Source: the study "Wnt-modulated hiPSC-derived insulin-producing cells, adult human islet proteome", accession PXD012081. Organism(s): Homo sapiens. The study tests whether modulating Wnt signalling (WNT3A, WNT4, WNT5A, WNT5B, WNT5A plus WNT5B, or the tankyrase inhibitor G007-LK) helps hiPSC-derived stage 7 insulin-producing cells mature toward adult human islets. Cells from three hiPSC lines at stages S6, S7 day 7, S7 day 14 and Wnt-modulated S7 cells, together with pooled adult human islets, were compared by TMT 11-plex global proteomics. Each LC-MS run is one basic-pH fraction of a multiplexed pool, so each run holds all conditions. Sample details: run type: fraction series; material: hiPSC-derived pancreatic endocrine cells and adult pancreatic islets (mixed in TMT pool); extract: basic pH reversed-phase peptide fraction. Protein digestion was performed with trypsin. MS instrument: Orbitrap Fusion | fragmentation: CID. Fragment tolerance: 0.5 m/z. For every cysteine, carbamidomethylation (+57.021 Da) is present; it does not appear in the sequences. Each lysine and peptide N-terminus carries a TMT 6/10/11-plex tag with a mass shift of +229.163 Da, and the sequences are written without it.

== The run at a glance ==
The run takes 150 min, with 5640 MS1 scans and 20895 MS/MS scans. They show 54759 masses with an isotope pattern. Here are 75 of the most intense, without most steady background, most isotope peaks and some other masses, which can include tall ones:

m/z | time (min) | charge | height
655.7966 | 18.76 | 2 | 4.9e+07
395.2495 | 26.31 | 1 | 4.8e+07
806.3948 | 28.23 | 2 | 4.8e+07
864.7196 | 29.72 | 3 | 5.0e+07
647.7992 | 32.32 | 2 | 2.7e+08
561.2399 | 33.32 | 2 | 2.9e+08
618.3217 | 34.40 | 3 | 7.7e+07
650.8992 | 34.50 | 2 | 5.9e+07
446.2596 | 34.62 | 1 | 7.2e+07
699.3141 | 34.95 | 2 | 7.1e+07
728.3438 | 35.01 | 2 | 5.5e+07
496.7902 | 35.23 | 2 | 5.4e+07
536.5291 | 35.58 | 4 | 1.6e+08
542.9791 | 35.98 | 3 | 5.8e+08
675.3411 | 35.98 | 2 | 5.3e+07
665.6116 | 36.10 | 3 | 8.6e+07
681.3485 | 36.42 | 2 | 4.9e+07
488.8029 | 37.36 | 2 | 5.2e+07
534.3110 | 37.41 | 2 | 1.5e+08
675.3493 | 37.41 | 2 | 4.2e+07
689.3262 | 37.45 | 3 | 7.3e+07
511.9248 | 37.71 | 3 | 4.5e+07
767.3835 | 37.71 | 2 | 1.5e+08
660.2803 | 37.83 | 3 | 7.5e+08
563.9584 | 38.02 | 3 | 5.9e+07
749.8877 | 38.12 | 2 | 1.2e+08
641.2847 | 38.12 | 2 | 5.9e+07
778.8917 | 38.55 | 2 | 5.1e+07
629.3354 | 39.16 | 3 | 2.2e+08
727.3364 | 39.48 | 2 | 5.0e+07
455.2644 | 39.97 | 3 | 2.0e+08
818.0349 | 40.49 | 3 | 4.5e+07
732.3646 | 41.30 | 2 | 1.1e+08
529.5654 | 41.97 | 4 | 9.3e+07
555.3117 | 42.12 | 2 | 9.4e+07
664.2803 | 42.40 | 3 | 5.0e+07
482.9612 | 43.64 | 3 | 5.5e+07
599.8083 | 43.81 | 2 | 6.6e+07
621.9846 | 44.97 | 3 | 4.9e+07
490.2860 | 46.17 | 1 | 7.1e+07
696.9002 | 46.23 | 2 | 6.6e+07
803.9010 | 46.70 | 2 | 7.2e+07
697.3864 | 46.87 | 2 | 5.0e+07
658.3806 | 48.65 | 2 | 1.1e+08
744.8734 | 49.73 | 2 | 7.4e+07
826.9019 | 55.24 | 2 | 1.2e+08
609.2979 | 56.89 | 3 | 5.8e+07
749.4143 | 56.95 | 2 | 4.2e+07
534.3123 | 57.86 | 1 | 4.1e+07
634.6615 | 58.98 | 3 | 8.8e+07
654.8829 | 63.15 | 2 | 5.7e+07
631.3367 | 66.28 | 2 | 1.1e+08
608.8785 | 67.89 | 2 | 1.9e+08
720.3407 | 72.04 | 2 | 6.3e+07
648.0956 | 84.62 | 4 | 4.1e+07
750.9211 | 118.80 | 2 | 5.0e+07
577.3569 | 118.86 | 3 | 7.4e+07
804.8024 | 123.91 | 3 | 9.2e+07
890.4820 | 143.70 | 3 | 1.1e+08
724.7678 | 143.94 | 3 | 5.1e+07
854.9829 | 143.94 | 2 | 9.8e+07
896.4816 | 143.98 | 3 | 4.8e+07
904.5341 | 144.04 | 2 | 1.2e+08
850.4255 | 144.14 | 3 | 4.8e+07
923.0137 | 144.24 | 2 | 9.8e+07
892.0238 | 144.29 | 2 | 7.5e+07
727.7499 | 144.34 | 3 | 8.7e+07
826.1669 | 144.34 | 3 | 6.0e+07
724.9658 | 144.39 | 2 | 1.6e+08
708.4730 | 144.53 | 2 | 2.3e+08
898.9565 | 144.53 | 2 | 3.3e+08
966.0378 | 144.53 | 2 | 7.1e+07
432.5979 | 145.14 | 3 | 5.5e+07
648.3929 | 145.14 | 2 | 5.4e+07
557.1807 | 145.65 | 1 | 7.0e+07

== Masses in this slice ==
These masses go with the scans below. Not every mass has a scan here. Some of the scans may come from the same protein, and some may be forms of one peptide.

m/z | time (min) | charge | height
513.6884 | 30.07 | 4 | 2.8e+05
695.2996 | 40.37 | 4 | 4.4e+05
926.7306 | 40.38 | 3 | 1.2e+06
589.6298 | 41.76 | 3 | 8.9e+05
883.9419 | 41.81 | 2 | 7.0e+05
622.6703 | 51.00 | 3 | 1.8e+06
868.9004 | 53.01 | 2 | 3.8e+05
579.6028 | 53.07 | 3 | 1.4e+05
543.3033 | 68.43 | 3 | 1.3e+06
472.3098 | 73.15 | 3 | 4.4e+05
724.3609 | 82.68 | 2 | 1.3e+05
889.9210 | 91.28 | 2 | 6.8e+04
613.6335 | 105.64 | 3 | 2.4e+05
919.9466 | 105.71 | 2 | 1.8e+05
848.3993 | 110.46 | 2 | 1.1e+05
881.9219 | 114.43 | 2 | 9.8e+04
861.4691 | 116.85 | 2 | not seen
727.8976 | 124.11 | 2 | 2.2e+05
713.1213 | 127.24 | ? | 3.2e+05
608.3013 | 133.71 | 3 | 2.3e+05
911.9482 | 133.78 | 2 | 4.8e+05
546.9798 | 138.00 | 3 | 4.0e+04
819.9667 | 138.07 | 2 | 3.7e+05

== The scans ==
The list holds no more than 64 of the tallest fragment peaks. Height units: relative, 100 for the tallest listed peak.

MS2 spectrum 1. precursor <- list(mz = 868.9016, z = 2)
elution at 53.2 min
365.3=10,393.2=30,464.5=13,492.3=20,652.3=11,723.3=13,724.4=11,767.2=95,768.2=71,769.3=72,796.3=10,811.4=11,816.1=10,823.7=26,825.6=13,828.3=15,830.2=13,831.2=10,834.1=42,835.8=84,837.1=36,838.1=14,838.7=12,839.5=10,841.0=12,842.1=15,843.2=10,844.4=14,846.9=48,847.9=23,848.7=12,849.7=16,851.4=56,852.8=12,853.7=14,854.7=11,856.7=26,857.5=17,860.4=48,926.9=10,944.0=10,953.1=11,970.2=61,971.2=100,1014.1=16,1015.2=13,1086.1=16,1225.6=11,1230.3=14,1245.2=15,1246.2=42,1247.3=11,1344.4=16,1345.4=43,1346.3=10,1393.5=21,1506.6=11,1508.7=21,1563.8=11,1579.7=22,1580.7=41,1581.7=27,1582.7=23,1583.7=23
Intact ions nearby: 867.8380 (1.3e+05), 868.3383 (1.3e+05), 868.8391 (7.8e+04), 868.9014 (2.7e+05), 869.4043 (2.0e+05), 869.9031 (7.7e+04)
Annotation:
ion	m/z
y(7)	723.3
y(9) +CS	970.2
y(11) +CD	1245.2
y(12) +V	1344.4
b(1) +Y	393.2
b(2) +V	492.3
b(3) +C	652.3
b(4) +D	767.2
a(1)	365.3
Candidates, best first:
1. YVCDCSGTGYLGR (90%)

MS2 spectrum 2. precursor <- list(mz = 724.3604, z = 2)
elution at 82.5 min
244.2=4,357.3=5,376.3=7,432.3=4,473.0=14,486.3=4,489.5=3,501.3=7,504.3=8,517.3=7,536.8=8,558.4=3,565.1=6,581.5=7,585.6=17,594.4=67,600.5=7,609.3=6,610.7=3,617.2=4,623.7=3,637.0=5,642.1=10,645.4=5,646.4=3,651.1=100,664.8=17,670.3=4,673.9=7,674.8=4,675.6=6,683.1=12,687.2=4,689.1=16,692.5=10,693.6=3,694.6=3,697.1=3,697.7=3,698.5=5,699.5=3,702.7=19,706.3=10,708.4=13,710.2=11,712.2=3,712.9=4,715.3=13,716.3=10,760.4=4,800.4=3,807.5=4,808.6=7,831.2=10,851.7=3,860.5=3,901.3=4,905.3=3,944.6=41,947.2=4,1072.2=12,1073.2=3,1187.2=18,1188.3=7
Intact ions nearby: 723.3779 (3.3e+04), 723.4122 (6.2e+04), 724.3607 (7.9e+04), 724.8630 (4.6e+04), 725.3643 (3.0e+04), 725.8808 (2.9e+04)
Annotation:
ion	m/z
y(3) +DLE	376.3
y(4) +Q	504.3
b(3) +GDV	501.3
b(4) +G	558.4
b(5) +S	645.4
b(7) +AD	831.2
b(8) +I	944.6
y(4)-H2O	486.3
Candidates, best first:
1. GDVGSADIQDLE (99%)

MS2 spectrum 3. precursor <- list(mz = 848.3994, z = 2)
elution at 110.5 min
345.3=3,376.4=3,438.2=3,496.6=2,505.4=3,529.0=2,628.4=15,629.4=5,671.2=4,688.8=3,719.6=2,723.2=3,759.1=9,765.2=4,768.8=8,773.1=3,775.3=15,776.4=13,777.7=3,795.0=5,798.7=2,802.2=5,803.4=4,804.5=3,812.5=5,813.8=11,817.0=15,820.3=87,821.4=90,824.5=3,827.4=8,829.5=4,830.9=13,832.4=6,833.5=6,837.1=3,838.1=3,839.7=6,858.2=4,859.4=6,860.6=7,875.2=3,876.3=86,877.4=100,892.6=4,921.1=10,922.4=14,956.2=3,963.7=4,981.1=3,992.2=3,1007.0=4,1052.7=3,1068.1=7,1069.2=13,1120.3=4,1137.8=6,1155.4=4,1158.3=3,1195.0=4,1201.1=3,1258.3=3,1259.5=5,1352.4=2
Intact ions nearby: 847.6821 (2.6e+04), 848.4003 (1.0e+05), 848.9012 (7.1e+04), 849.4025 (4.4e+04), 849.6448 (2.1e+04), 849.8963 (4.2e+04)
Annotation:
ion	m/z
y(6)	723.2
y(7) +P	820.3
y(8) +T	921.1
b(3) +DPS	529.0
b(4) +V	628.4
b(5) +F	775.3
b(6) +T	876.3
y(7)-H2O	802.2
b(6)-H2O	858.2
b(4) iso1	629.4
Candidates, best first:
1. DPSVFTPPSTCQM (99%)

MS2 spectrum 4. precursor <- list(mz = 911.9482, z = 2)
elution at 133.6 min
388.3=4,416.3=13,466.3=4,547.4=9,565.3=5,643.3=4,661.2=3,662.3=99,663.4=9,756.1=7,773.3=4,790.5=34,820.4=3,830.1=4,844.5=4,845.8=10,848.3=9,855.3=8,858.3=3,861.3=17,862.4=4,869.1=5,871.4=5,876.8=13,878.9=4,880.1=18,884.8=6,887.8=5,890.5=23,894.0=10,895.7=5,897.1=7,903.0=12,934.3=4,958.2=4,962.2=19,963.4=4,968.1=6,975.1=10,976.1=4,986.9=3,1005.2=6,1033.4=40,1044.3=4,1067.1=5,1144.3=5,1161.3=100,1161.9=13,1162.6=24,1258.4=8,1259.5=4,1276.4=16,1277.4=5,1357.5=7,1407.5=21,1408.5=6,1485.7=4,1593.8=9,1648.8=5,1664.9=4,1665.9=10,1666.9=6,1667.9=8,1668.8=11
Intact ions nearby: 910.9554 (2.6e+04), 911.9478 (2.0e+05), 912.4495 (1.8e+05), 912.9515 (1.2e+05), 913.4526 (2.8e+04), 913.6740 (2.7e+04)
Annotation:
ion	m/z
y(3) +QYR	466.3
y(4) +V	565.3
y(6) +PQ	790.5
y(7) +A	861.3
y(8) +N	975.1
y(9) +W	1161.3
y(10) +D	1276.4
y(11) +M	1407.5
b(1) +W	416.3
b(2) +M	547.4
b(3) +D	662.3
b(4) +W	848.3
b(5) +N	962.2
b(6) +A	1033.4
b(8) +PQ	1258.4
b(9) +V	1357.5
b(10) +Q	1485.7
b(11) +Y	1648.8
y(6)-NH3	773.3
y(7)-NH3	844.5
b(4)-H2O	830.1
a(1)	388.3
a(4)	820.4
a(5)	934.3
p-H2O++	903.0
b(3) iso1	663.4
y(7) iso1	862.4
b(5) iso1	963.4
y(8) iso1	976.1
y(10) iso1	1277.4
y(11) iso1	1408.5
Candidates, best first:
1. WMDWNAPQVQYR (99%)

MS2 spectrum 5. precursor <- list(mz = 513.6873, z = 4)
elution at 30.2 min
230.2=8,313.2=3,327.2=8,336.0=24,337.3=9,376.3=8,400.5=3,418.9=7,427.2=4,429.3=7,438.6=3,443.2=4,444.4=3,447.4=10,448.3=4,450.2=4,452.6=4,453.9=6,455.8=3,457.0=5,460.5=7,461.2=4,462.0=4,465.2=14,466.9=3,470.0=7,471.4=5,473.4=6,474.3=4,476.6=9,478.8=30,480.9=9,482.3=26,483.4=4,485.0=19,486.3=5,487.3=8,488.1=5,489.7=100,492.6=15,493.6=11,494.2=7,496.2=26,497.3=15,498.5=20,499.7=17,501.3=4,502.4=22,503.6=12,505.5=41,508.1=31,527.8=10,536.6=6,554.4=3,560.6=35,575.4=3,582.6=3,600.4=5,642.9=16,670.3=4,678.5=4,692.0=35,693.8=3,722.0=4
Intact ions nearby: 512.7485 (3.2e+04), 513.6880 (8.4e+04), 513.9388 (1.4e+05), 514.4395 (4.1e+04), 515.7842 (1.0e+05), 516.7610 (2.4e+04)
Annotation: nothing assigned
Candidates, best first: not identified

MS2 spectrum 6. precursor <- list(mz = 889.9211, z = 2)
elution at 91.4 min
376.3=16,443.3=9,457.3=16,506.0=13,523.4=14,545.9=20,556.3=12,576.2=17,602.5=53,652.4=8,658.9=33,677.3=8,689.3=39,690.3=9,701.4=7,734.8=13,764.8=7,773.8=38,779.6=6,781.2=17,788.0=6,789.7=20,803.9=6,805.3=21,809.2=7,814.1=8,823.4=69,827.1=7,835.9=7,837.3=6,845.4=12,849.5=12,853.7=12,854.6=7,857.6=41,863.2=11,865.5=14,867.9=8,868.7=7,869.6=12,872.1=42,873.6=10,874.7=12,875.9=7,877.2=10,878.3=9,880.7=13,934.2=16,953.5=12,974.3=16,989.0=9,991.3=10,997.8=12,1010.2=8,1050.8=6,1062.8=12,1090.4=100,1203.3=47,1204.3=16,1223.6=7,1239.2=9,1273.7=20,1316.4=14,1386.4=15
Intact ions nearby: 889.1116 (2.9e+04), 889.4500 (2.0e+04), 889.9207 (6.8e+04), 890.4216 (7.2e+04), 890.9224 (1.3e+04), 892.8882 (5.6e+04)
Annotation:
ion	m/z
y(5)	576.2
y(6) +I	689.3
y(8) +GV	845.4
y(9) +E	974.3
b(4)	677.3
b(5) +Q	805.3
b(6) +E	934.2
b(7) +G	991.3
b(8) +V	1090.4
b(9) +I	1203.3
b(10) +L	1316.4
y(8)-H2O	827.1
p-H2O++	880.7
y(6) iso1	690.3
b(9) iso1	1204.3
Candidates, best first:
1. DNM(ox)AQEGVILDDVD (99%)

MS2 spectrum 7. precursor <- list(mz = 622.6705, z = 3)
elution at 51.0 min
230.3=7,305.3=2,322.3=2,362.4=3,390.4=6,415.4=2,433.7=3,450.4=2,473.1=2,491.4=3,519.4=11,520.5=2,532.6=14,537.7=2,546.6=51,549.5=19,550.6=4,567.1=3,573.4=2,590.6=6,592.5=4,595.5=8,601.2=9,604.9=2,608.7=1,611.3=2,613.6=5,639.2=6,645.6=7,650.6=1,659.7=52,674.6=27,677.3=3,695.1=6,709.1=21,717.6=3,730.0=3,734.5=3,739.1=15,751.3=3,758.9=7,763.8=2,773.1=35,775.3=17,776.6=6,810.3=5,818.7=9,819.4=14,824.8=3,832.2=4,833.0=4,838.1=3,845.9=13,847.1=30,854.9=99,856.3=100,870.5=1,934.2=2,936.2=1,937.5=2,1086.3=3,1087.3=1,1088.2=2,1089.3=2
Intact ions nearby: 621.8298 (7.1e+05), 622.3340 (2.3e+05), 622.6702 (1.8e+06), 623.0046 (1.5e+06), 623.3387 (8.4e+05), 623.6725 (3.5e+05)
Annotation:
ion	m/z
y(4)	549.5
y(6) +PE	775.3
y(7)++ +K	567.1
y(9)++ +SG	639.2
y(10)++ +A	674.6
y(11)++ +E	739.1
b(1) +C	390.4
b(2) +E	519.4
b(3) +A	590.6
b(4) +S	677.3
b(5) +G	734.5
b(6)++ +K	546.6
b(8)++ +PE	659.7
b(9)++ +V	709.1
b(10)++ +Q	773.1
y(2)-NH3	305.3
a(1)	362.4
a(2)	491.4
b(2) iso1	520.5
y(4) iso1	550.6
Candidates, best first:
1. CEASGKPEVQFR (99%)

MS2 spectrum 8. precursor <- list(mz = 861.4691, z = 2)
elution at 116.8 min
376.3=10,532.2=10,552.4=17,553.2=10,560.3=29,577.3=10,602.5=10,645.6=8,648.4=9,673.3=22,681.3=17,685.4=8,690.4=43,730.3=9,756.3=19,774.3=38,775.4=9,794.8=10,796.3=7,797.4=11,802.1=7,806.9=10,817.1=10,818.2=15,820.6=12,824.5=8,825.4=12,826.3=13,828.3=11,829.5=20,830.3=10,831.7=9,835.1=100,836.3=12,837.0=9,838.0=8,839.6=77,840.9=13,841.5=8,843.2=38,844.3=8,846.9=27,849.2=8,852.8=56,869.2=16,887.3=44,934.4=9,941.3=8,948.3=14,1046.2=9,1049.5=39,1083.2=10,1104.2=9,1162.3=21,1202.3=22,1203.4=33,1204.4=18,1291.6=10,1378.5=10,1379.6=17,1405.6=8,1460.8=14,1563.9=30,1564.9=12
Annotation:
ion	m/z
y(7)	835.1
y(8) +I	948.3
y(9) +T	1049.5
y(10) +I	1162.3
y(11) +E	1291.6
y(12) +N	1405.6
b(3) +SNE	560.3
b(4) +I	673.3
b(5) +T	774.3
b(6) +I	887.3
b(11)	1460.8
y(7)-NH3	818.2
b(5)-H2O	756.3
a(3)	532.2
p-H2O++	852.8
b(5) iso1	775.4
y(7) iso1	836.3
Candidates, best first:
1. SNEITIPVTFESR (99%)

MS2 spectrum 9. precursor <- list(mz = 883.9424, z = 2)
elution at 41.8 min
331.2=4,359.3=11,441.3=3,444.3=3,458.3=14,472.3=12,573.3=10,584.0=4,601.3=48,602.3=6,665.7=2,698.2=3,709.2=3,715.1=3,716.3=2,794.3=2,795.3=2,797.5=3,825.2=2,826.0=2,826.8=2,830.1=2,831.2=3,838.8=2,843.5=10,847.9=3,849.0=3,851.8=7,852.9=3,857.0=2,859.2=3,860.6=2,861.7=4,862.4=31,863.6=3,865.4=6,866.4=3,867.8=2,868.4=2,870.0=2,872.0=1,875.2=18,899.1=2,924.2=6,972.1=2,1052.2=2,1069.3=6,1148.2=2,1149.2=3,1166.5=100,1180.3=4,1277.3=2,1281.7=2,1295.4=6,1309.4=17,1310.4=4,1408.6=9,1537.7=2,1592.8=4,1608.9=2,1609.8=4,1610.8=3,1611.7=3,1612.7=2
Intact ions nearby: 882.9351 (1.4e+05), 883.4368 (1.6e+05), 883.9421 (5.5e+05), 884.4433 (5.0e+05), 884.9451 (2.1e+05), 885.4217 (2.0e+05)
Annotation:
ion	m/z
y(4)	458.3
y(6) +QE	715.1
y(7) +Q	843.5
y(9) +PE	1069.3
y(10) +P	1166.5
y(10)++	584.0
y(11) +E	1295.4
y(12) +L	1408.6
b(1) +E	359.3
b(2) +L	472.3
b(3) +E	601.3
b(5) +PP	795.3
b(6) +E	924.2
b(9) +QQE	1309.4
b(12) +PGE	1592.8
y(4)-NH3	441.3
a(1)	331.2
a(2)	444.3
a(3)	573.3
p-H2O++	875.2
b(3) iso1	602.3
b(9) iso1	1310.4
Candidates, best first:
1. ELEPPEQQEPGER (99%)

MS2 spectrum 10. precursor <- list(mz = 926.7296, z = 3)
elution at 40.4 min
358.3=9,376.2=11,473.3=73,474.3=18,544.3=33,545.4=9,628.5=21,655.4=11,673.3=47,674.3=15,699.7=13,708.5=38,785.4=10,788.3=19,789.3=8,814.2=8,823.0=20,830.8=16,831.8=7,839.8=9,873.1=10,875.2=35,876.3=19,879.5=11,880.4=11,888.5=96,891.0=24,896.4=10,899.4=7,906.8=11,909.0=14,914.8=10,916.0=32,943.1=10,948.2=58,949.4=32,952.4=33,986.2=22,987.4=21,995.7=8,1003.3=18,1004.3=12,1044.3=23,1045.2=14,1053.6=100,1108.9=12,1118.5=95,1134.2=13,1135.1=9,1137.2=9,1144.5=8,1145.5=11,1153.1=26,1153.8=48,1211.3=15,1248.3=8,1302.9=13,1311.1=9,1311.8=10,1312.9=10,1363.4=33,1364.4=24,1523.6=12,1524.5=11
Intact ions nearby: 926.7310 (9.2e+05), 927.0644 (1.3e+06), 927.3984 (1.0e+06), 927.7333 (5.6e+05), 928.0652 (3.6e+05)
Annotation:
ion	m/z
y(1) +K	376.2
y(2) +P	473.3
y(3) +A	544.3
y(5) +DE	788.3
y(6) +S	875.2
y(7) +Q	1003.3
y(8) +D	1118.5
y(9)++ +H	628.5
y(10)++ +C	708.5
y(12)++ +ND	823.0
y(14)++ +GE	916.0
y(18)++	1211.3
b(5)	948.2
b(8) +GEN	1248.3
b(9) +D	1363.4
b(10) +C	1523.6
b(11)++ +H	830.8
b(12)++ +D	888.5
b(13)++ +Q	952.4
b(14)++ +S	995.7
b(17)++ +DEA	1153.8
y(14)-H2O++	906.8
b(12)-H2O++	879.5
b(17)-H2O++	1144.5
b(1) or y(1)-H2O	358.3
y(4)-H2O or b(3)-H2O	655.4
y(4) or b(3)	673.3
b(15)-H2O++ or y(16)-H2O++	1044.3
y(16)++ or b(15)++	1053.6
b(16)-H2O++ or y(17)-H2O++	1108.9
y(2) iso1	474.3
y(3) iso1	545.4
y(5) iso1	789.3
y(6) iso1	876.3
b(5) iso1	949.4
y(7) iso1	1004.3
b(9) iso1	1364.4
b(10) iso1	1524.5
Candidates, best first:
1. QWECDGENDCHDQSDEAPK (99%)

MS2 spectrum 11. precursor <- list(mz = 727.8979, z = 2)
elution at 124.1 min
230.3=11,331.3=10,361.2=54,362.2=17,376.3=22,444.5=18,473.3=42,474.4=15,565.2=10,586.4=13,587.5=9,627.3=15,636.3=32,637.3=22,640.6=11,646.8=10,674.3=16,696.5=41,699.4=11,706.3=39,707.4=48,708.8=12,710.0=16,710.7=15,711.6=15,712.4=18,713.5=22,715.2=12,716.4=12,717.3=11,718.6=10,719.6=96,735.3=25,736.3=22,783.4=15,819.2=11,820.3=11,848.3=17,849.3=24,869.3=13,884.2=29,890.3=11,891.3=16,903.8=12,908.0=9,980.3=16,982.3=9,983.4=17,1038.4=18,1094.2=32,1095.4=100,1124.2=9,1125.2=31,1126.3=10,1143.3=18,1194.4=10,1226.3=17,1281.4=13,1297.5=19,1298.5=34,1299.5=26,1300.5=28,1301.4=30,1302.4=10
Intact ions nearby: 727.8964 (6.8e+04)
Annotation:
ion	m/z
y(3) +VSR	361.2
y(7)	819.2
y(8) +A	890.3
b(1) +T	331.3
b(3) +SF	565.2
b(4) +A	636.3
b(5) +V	735.3
b(6) +L	848.3
y(3) iso1	362.2
Candidates, best first:
1. TSFAVLMDVSR (98%)

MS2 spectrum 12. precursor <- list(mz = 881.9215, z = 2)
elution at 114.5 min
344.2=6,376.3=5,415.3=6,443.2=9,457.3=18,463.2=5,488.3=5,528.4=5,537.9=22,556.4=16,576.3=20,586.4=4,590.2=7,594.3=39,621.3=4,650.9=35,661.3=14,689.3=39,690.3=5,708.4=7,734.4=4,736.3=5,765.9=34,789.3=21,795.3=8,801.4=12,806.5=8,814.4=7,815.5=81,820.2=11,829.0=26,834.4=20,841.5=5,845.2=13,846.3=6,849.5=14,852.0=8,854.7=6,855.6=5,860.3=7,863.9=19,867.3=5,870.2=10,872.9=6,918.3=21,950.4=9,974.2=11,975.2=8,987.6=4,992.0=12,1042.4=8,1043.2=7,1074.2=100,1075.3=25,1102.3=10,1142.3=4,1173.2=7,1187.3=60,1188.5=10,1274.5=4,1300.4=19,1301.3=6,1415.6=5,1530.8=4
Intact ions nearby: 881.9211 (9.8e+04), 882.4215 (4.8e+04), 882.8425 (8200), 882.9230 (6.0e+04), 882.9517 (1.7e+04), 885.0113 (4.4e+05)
Relative to scan 6, this peptide measures about 16.00 Da lighter. Shared peaks include that scan's y(5), y(6), y(8) and y(9). Shifted by that mass: scan 6's b(4) to 661.3, b(5) to 789.3, b(6) to 918.3, b(8) to 1074.2, b(9) to 1187.3.
Annotation:
ion	m/z
y(4)	463.2
y(5) +L	576.3
y(6) +I	689.3
y(8) +GV	845.2
y(9) +E	974.2
y(10) +Q	1102.3
y(11) +A	1173.2
b(3) +DNM	590.2
b(4) +A	661.3
b(5) +Q	789.3
b(6) +E	918.3
b(8) +GV	1074.2
b(9) +I	1187.3
b(10) +L	1300.4
b(11) +D	1415.6
b(12) +D	1530.8
p-H2O++	872.9
y(6) iso1	690.3
y(8) iso1	846.3
b(8) iso1	1075.3
b(9) iso1	1188.5
b(10) iso1	1301.3
Candidates, best first:
1. DNMAQEGVILDDVD (99%)

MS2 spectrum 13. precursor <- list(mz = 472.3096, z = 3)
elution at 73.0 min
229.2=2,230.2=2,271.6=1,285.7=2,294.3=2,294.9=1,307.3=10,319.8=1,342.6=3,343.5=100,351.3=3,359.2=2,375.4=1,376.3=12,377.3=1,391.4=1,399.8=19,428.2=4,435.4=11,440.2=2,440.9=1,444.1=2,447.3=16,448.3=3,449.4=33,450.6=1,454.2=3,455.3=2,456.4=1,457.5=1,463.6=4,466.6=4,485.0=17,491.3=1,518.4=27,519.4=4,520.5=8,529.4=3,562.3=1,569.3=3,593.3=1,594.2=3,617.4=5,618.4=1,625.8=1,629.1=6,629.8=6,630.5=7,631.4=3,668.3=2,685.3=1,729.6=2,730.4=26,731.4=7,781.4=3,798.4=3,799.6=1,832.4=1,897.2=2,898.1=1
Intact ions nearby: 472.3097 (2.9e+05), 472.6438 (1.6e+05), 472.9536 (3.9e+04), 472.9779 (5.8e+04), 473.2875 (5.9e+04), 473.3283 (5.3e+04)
Annotation:
ion	m/z
y(1) +K	376.3
y(2) +A	447.3
y(3) +A	518.4
y(4) +V	617.4
y(5) +L	730.4
b(4)++	343.5
b(5) +L	798.4
b(5)++	399.8
b(6)++ +V	449.4
b(7)++ +A	485.0
b(8)++ +A	520.5
y(1)-NH3	359.2
y(1) iso1	377.3
y(2) iso1	448.3
y(3) iso1	519.4
y(4) iso1	618.4
y(5) iso1	731.4
b(5) iso1	799.6
Candidates, best first:
1. RALDLVAAK (99%)

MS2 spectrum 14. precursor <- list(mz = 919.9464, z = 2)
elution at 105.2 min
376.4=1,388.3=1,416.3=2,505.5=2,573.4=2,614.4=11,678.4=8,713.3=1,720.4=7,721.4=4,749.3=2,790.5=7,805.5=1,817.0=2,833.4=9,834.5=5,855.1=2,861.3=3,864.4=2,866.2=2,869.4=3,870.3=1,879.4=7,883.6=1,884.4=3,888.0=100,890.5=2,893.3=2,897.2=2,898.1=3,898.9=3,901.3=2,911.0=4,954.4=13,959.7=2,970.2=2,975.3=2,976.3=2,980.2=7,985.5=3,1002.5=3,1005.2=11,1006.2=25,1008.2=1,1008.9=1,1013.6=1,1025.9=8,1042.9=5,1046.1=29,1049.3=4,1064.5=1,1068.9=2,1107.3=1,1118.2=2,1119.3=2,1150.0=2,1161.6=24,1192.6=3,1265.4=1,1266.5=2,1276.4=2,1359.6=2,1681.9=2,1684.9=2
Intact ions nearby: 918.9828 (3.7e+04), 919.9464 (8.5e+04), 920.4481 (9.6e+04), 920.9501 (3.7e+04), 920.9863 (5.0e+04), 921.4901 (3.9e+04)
Relative to scan 4, the neutral mass is about 16.00 Da heavier. Recurring here: that scan's y(6), y(7) and y(9). Moved by the same mass: that scan's b(3) to 678.4, b(6) to 1049.3.
Annotation:
ion	m/z
y(6)	790.5
y(7) +A	861.3
y(9) +WN	1161.6
b(3) +WM(ox)D	678.4
b(6) +WNA	1049.3
p-H2O++	911.0
Candidates, best first:
1. WM(ox)DWNAPQVQYR (90%)

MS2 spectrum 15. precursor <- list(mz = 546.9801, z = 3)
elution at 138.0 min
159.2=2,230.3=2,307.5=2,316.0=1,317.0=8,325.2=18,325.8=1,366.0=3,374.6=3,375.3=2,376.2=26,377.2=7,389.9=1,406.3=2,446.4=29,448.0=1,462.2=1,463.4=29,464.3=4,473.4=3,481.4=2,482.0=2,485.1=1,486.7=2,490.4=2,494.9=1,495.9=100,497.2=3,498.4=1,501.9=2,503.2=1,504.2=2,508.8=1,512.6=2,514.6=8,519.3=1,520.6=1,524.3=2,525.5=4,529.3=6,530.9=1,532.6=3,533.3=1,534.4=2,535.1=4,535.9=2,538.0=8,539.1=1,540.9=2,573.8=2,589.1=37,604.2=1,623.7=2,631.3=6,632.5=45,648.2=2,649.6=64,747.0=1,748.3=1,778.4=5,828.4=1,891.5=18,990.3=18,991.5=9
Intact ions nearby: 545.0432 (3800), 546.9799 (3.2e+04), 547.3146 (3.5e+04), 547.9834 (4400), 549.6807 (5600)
Annotation:
ion	m/z
y(1) +K	376.2
y(2) +S	463.4
y(3)++ +W	325.2
b(5)	778.4
b(6) +L	891.5
b(6)++	446.4
b(7)++ +V	495.9
b(8)++ +W	589.1
b(9)++ +S	632.5
y(3)-H2O	631.3
y(1) iso1	377.2
y(2) iso1	464.3
Candidates, best first:
1. YNVGDLVWSK (99%)

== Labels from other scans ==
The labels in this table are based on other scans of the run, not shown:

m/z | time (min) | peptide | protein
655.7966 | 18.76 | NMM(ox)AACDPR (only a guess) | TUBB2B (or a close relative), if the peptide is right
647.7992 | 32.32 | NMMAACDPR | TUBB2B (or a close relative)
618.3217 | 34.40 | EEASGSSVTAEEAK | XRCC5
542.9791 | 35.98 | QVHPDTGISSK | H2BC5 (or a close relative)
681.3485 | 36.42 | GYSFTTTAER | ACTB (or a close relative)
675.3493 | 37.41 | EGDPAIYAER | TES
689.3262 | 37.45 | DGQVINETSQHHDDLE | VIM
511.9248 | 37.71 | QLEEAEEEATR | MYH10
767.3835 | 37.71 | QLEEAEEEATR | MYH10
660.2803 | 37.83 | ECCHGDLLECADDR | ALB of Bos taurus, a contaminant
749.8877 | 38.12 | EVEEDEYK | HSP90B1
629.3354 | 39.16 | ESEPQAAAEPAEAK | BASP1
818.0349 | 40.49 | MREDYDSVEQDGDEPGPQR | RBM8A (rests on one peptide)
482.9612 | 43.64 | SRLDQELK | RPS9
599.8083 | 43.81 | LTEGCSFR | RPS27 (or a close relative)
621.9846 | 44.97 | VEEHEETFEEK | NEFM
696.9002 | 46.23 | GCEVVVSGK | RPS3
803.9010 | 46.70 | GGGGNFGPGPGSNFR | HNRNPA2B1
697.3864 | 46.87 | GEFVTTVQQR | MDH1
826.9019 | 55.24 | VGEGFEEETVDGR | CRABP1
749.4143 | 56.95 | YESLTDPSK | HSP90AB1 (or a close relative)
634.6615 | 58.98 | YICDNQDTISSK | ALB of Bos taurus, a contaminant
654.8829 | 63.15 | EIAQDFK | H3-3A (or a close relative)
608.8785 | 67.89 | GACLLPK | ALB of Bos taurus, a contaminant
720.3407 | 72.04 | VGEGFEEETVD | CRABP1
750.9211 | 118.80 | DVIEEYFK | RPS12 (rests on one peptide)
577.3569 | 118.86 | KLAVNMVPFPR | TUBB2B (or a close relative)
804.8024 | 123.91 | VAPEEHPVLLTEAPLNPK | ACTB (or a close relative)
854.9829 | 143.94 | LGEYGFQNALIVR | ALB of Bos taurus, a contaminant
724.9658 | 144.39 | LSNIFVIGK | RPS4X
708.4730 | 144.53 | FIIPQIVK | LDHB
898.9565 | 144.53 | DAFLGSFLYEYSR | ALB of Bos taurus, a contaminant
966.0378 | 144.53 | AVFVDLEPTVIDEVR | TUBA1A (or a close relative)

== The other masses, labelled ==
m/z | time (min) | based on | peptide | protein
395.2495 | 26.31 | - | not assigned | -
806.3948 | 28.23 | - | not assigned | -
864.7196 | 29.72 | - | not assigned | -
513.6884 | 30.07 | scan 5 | not assigned | -
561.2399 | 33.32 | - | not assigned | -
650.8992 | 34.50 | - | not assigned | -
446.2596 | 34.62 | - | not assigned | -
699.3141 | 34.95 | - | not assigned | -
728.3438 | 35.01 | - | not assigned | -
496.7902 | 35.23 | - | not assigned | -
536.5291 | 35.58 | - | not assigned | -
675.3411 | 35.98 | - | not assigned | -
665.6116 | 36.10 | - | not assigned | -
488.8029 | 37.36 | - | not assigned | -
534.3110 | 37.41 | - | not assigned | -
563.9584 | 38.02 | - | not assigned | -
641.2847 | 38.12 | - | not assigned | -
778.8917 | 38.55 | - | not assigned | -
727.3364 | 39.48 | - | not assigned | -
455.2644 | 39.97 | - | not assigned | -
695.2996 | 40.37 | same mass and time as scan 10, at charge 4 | QWECDGENDCHDQSDEAPK | LRP1
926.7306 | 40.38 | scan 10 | QWECDGENDCHDQSDEAPK | LRP1
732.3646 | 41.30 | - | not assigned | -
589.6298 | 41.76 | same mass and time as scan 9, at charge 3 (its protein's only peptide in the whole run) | ELEPPEQQEPGER | ITGA7 (rests on one peptide)
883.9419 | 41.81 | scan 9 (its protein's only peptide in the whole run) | ELEPPEQQEPGER | ITGA7 (rests on one peptide)
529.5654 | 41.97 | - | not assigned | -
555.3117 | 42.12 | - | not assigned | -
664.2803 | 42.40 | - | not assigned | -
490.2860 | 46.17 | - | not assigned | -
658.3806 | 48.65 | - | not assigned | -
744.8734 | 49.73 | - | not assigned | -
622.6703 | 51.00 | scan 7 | CEASGKPEVQFR | L1CAM
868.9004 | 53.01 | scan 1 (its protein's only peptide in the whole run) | YVCDCSGTGYLGR | NRXN1 (rests on one peptide)
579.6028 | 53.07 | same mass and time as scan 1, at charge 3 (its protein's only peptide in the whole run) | YVCDCSGTGYLGR | NRXN1 (rests on one peptide)
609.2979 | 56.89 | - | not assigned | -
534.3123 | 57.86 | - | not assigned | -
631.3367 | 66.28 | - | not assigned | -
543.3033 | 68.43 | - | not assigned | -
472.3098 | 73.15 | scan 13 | RALDLVAAK | PSMD3
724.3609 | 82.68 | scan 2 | GDVGSADIQDLE | SRPRB
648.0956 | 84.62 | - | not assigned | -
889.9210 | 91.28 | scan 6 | DNM(ox)AQEGVILDDVD | NTMT1
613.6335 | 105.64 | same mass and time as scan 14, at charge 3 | WM(ox)DWNAPQVQYR | L1CAM
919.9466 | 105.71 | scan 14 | WM(ox)DWNAPQVQYR | L1CAM
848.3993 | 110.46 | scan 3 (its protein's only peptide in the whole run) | DPSVFTPPSTCQM | EPDR1 (rests on one peptide)
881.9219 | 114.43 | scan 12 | DNMAQEGVILDDVD | NTMT1
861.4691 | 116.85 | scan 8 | SNEITIPVTFESR | HSPB1
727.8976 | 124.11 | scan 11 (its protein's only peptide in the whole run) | TSFAVLMDVSR | CELSR2 (rests on one peptide)
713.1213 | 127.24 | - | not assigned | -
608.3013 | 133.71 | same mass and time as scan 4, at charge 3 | WMDWNAPQVQYR | L1CAM
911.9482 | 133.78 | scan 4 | WMDWNAPQVQYR | L1CAM
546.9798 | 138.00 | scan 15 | YNVGDLVWSK | NSD2
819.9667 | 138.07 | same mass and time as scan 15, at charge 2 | YNVGDLVWSK | NSD2
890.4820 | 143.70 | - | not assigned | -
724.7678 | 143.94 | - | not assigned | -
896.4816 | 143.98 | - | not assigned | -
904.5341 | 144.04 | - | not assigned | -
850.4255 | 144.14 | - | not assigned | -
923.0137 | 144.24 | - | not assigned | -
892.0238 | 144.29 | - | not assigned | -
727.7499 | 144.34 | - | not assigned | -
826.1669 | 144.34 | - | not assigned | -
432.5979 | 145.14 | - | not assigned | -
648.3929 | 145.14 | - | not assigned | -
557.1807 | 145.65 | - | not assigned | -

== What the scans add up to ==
- Scans 4, 7 and 14: 2 peptides of Neural cell adhesion molecule L1 (L1CAM, P32004). These scans cover residues 57-68 and 740-751 of its 1257 residues.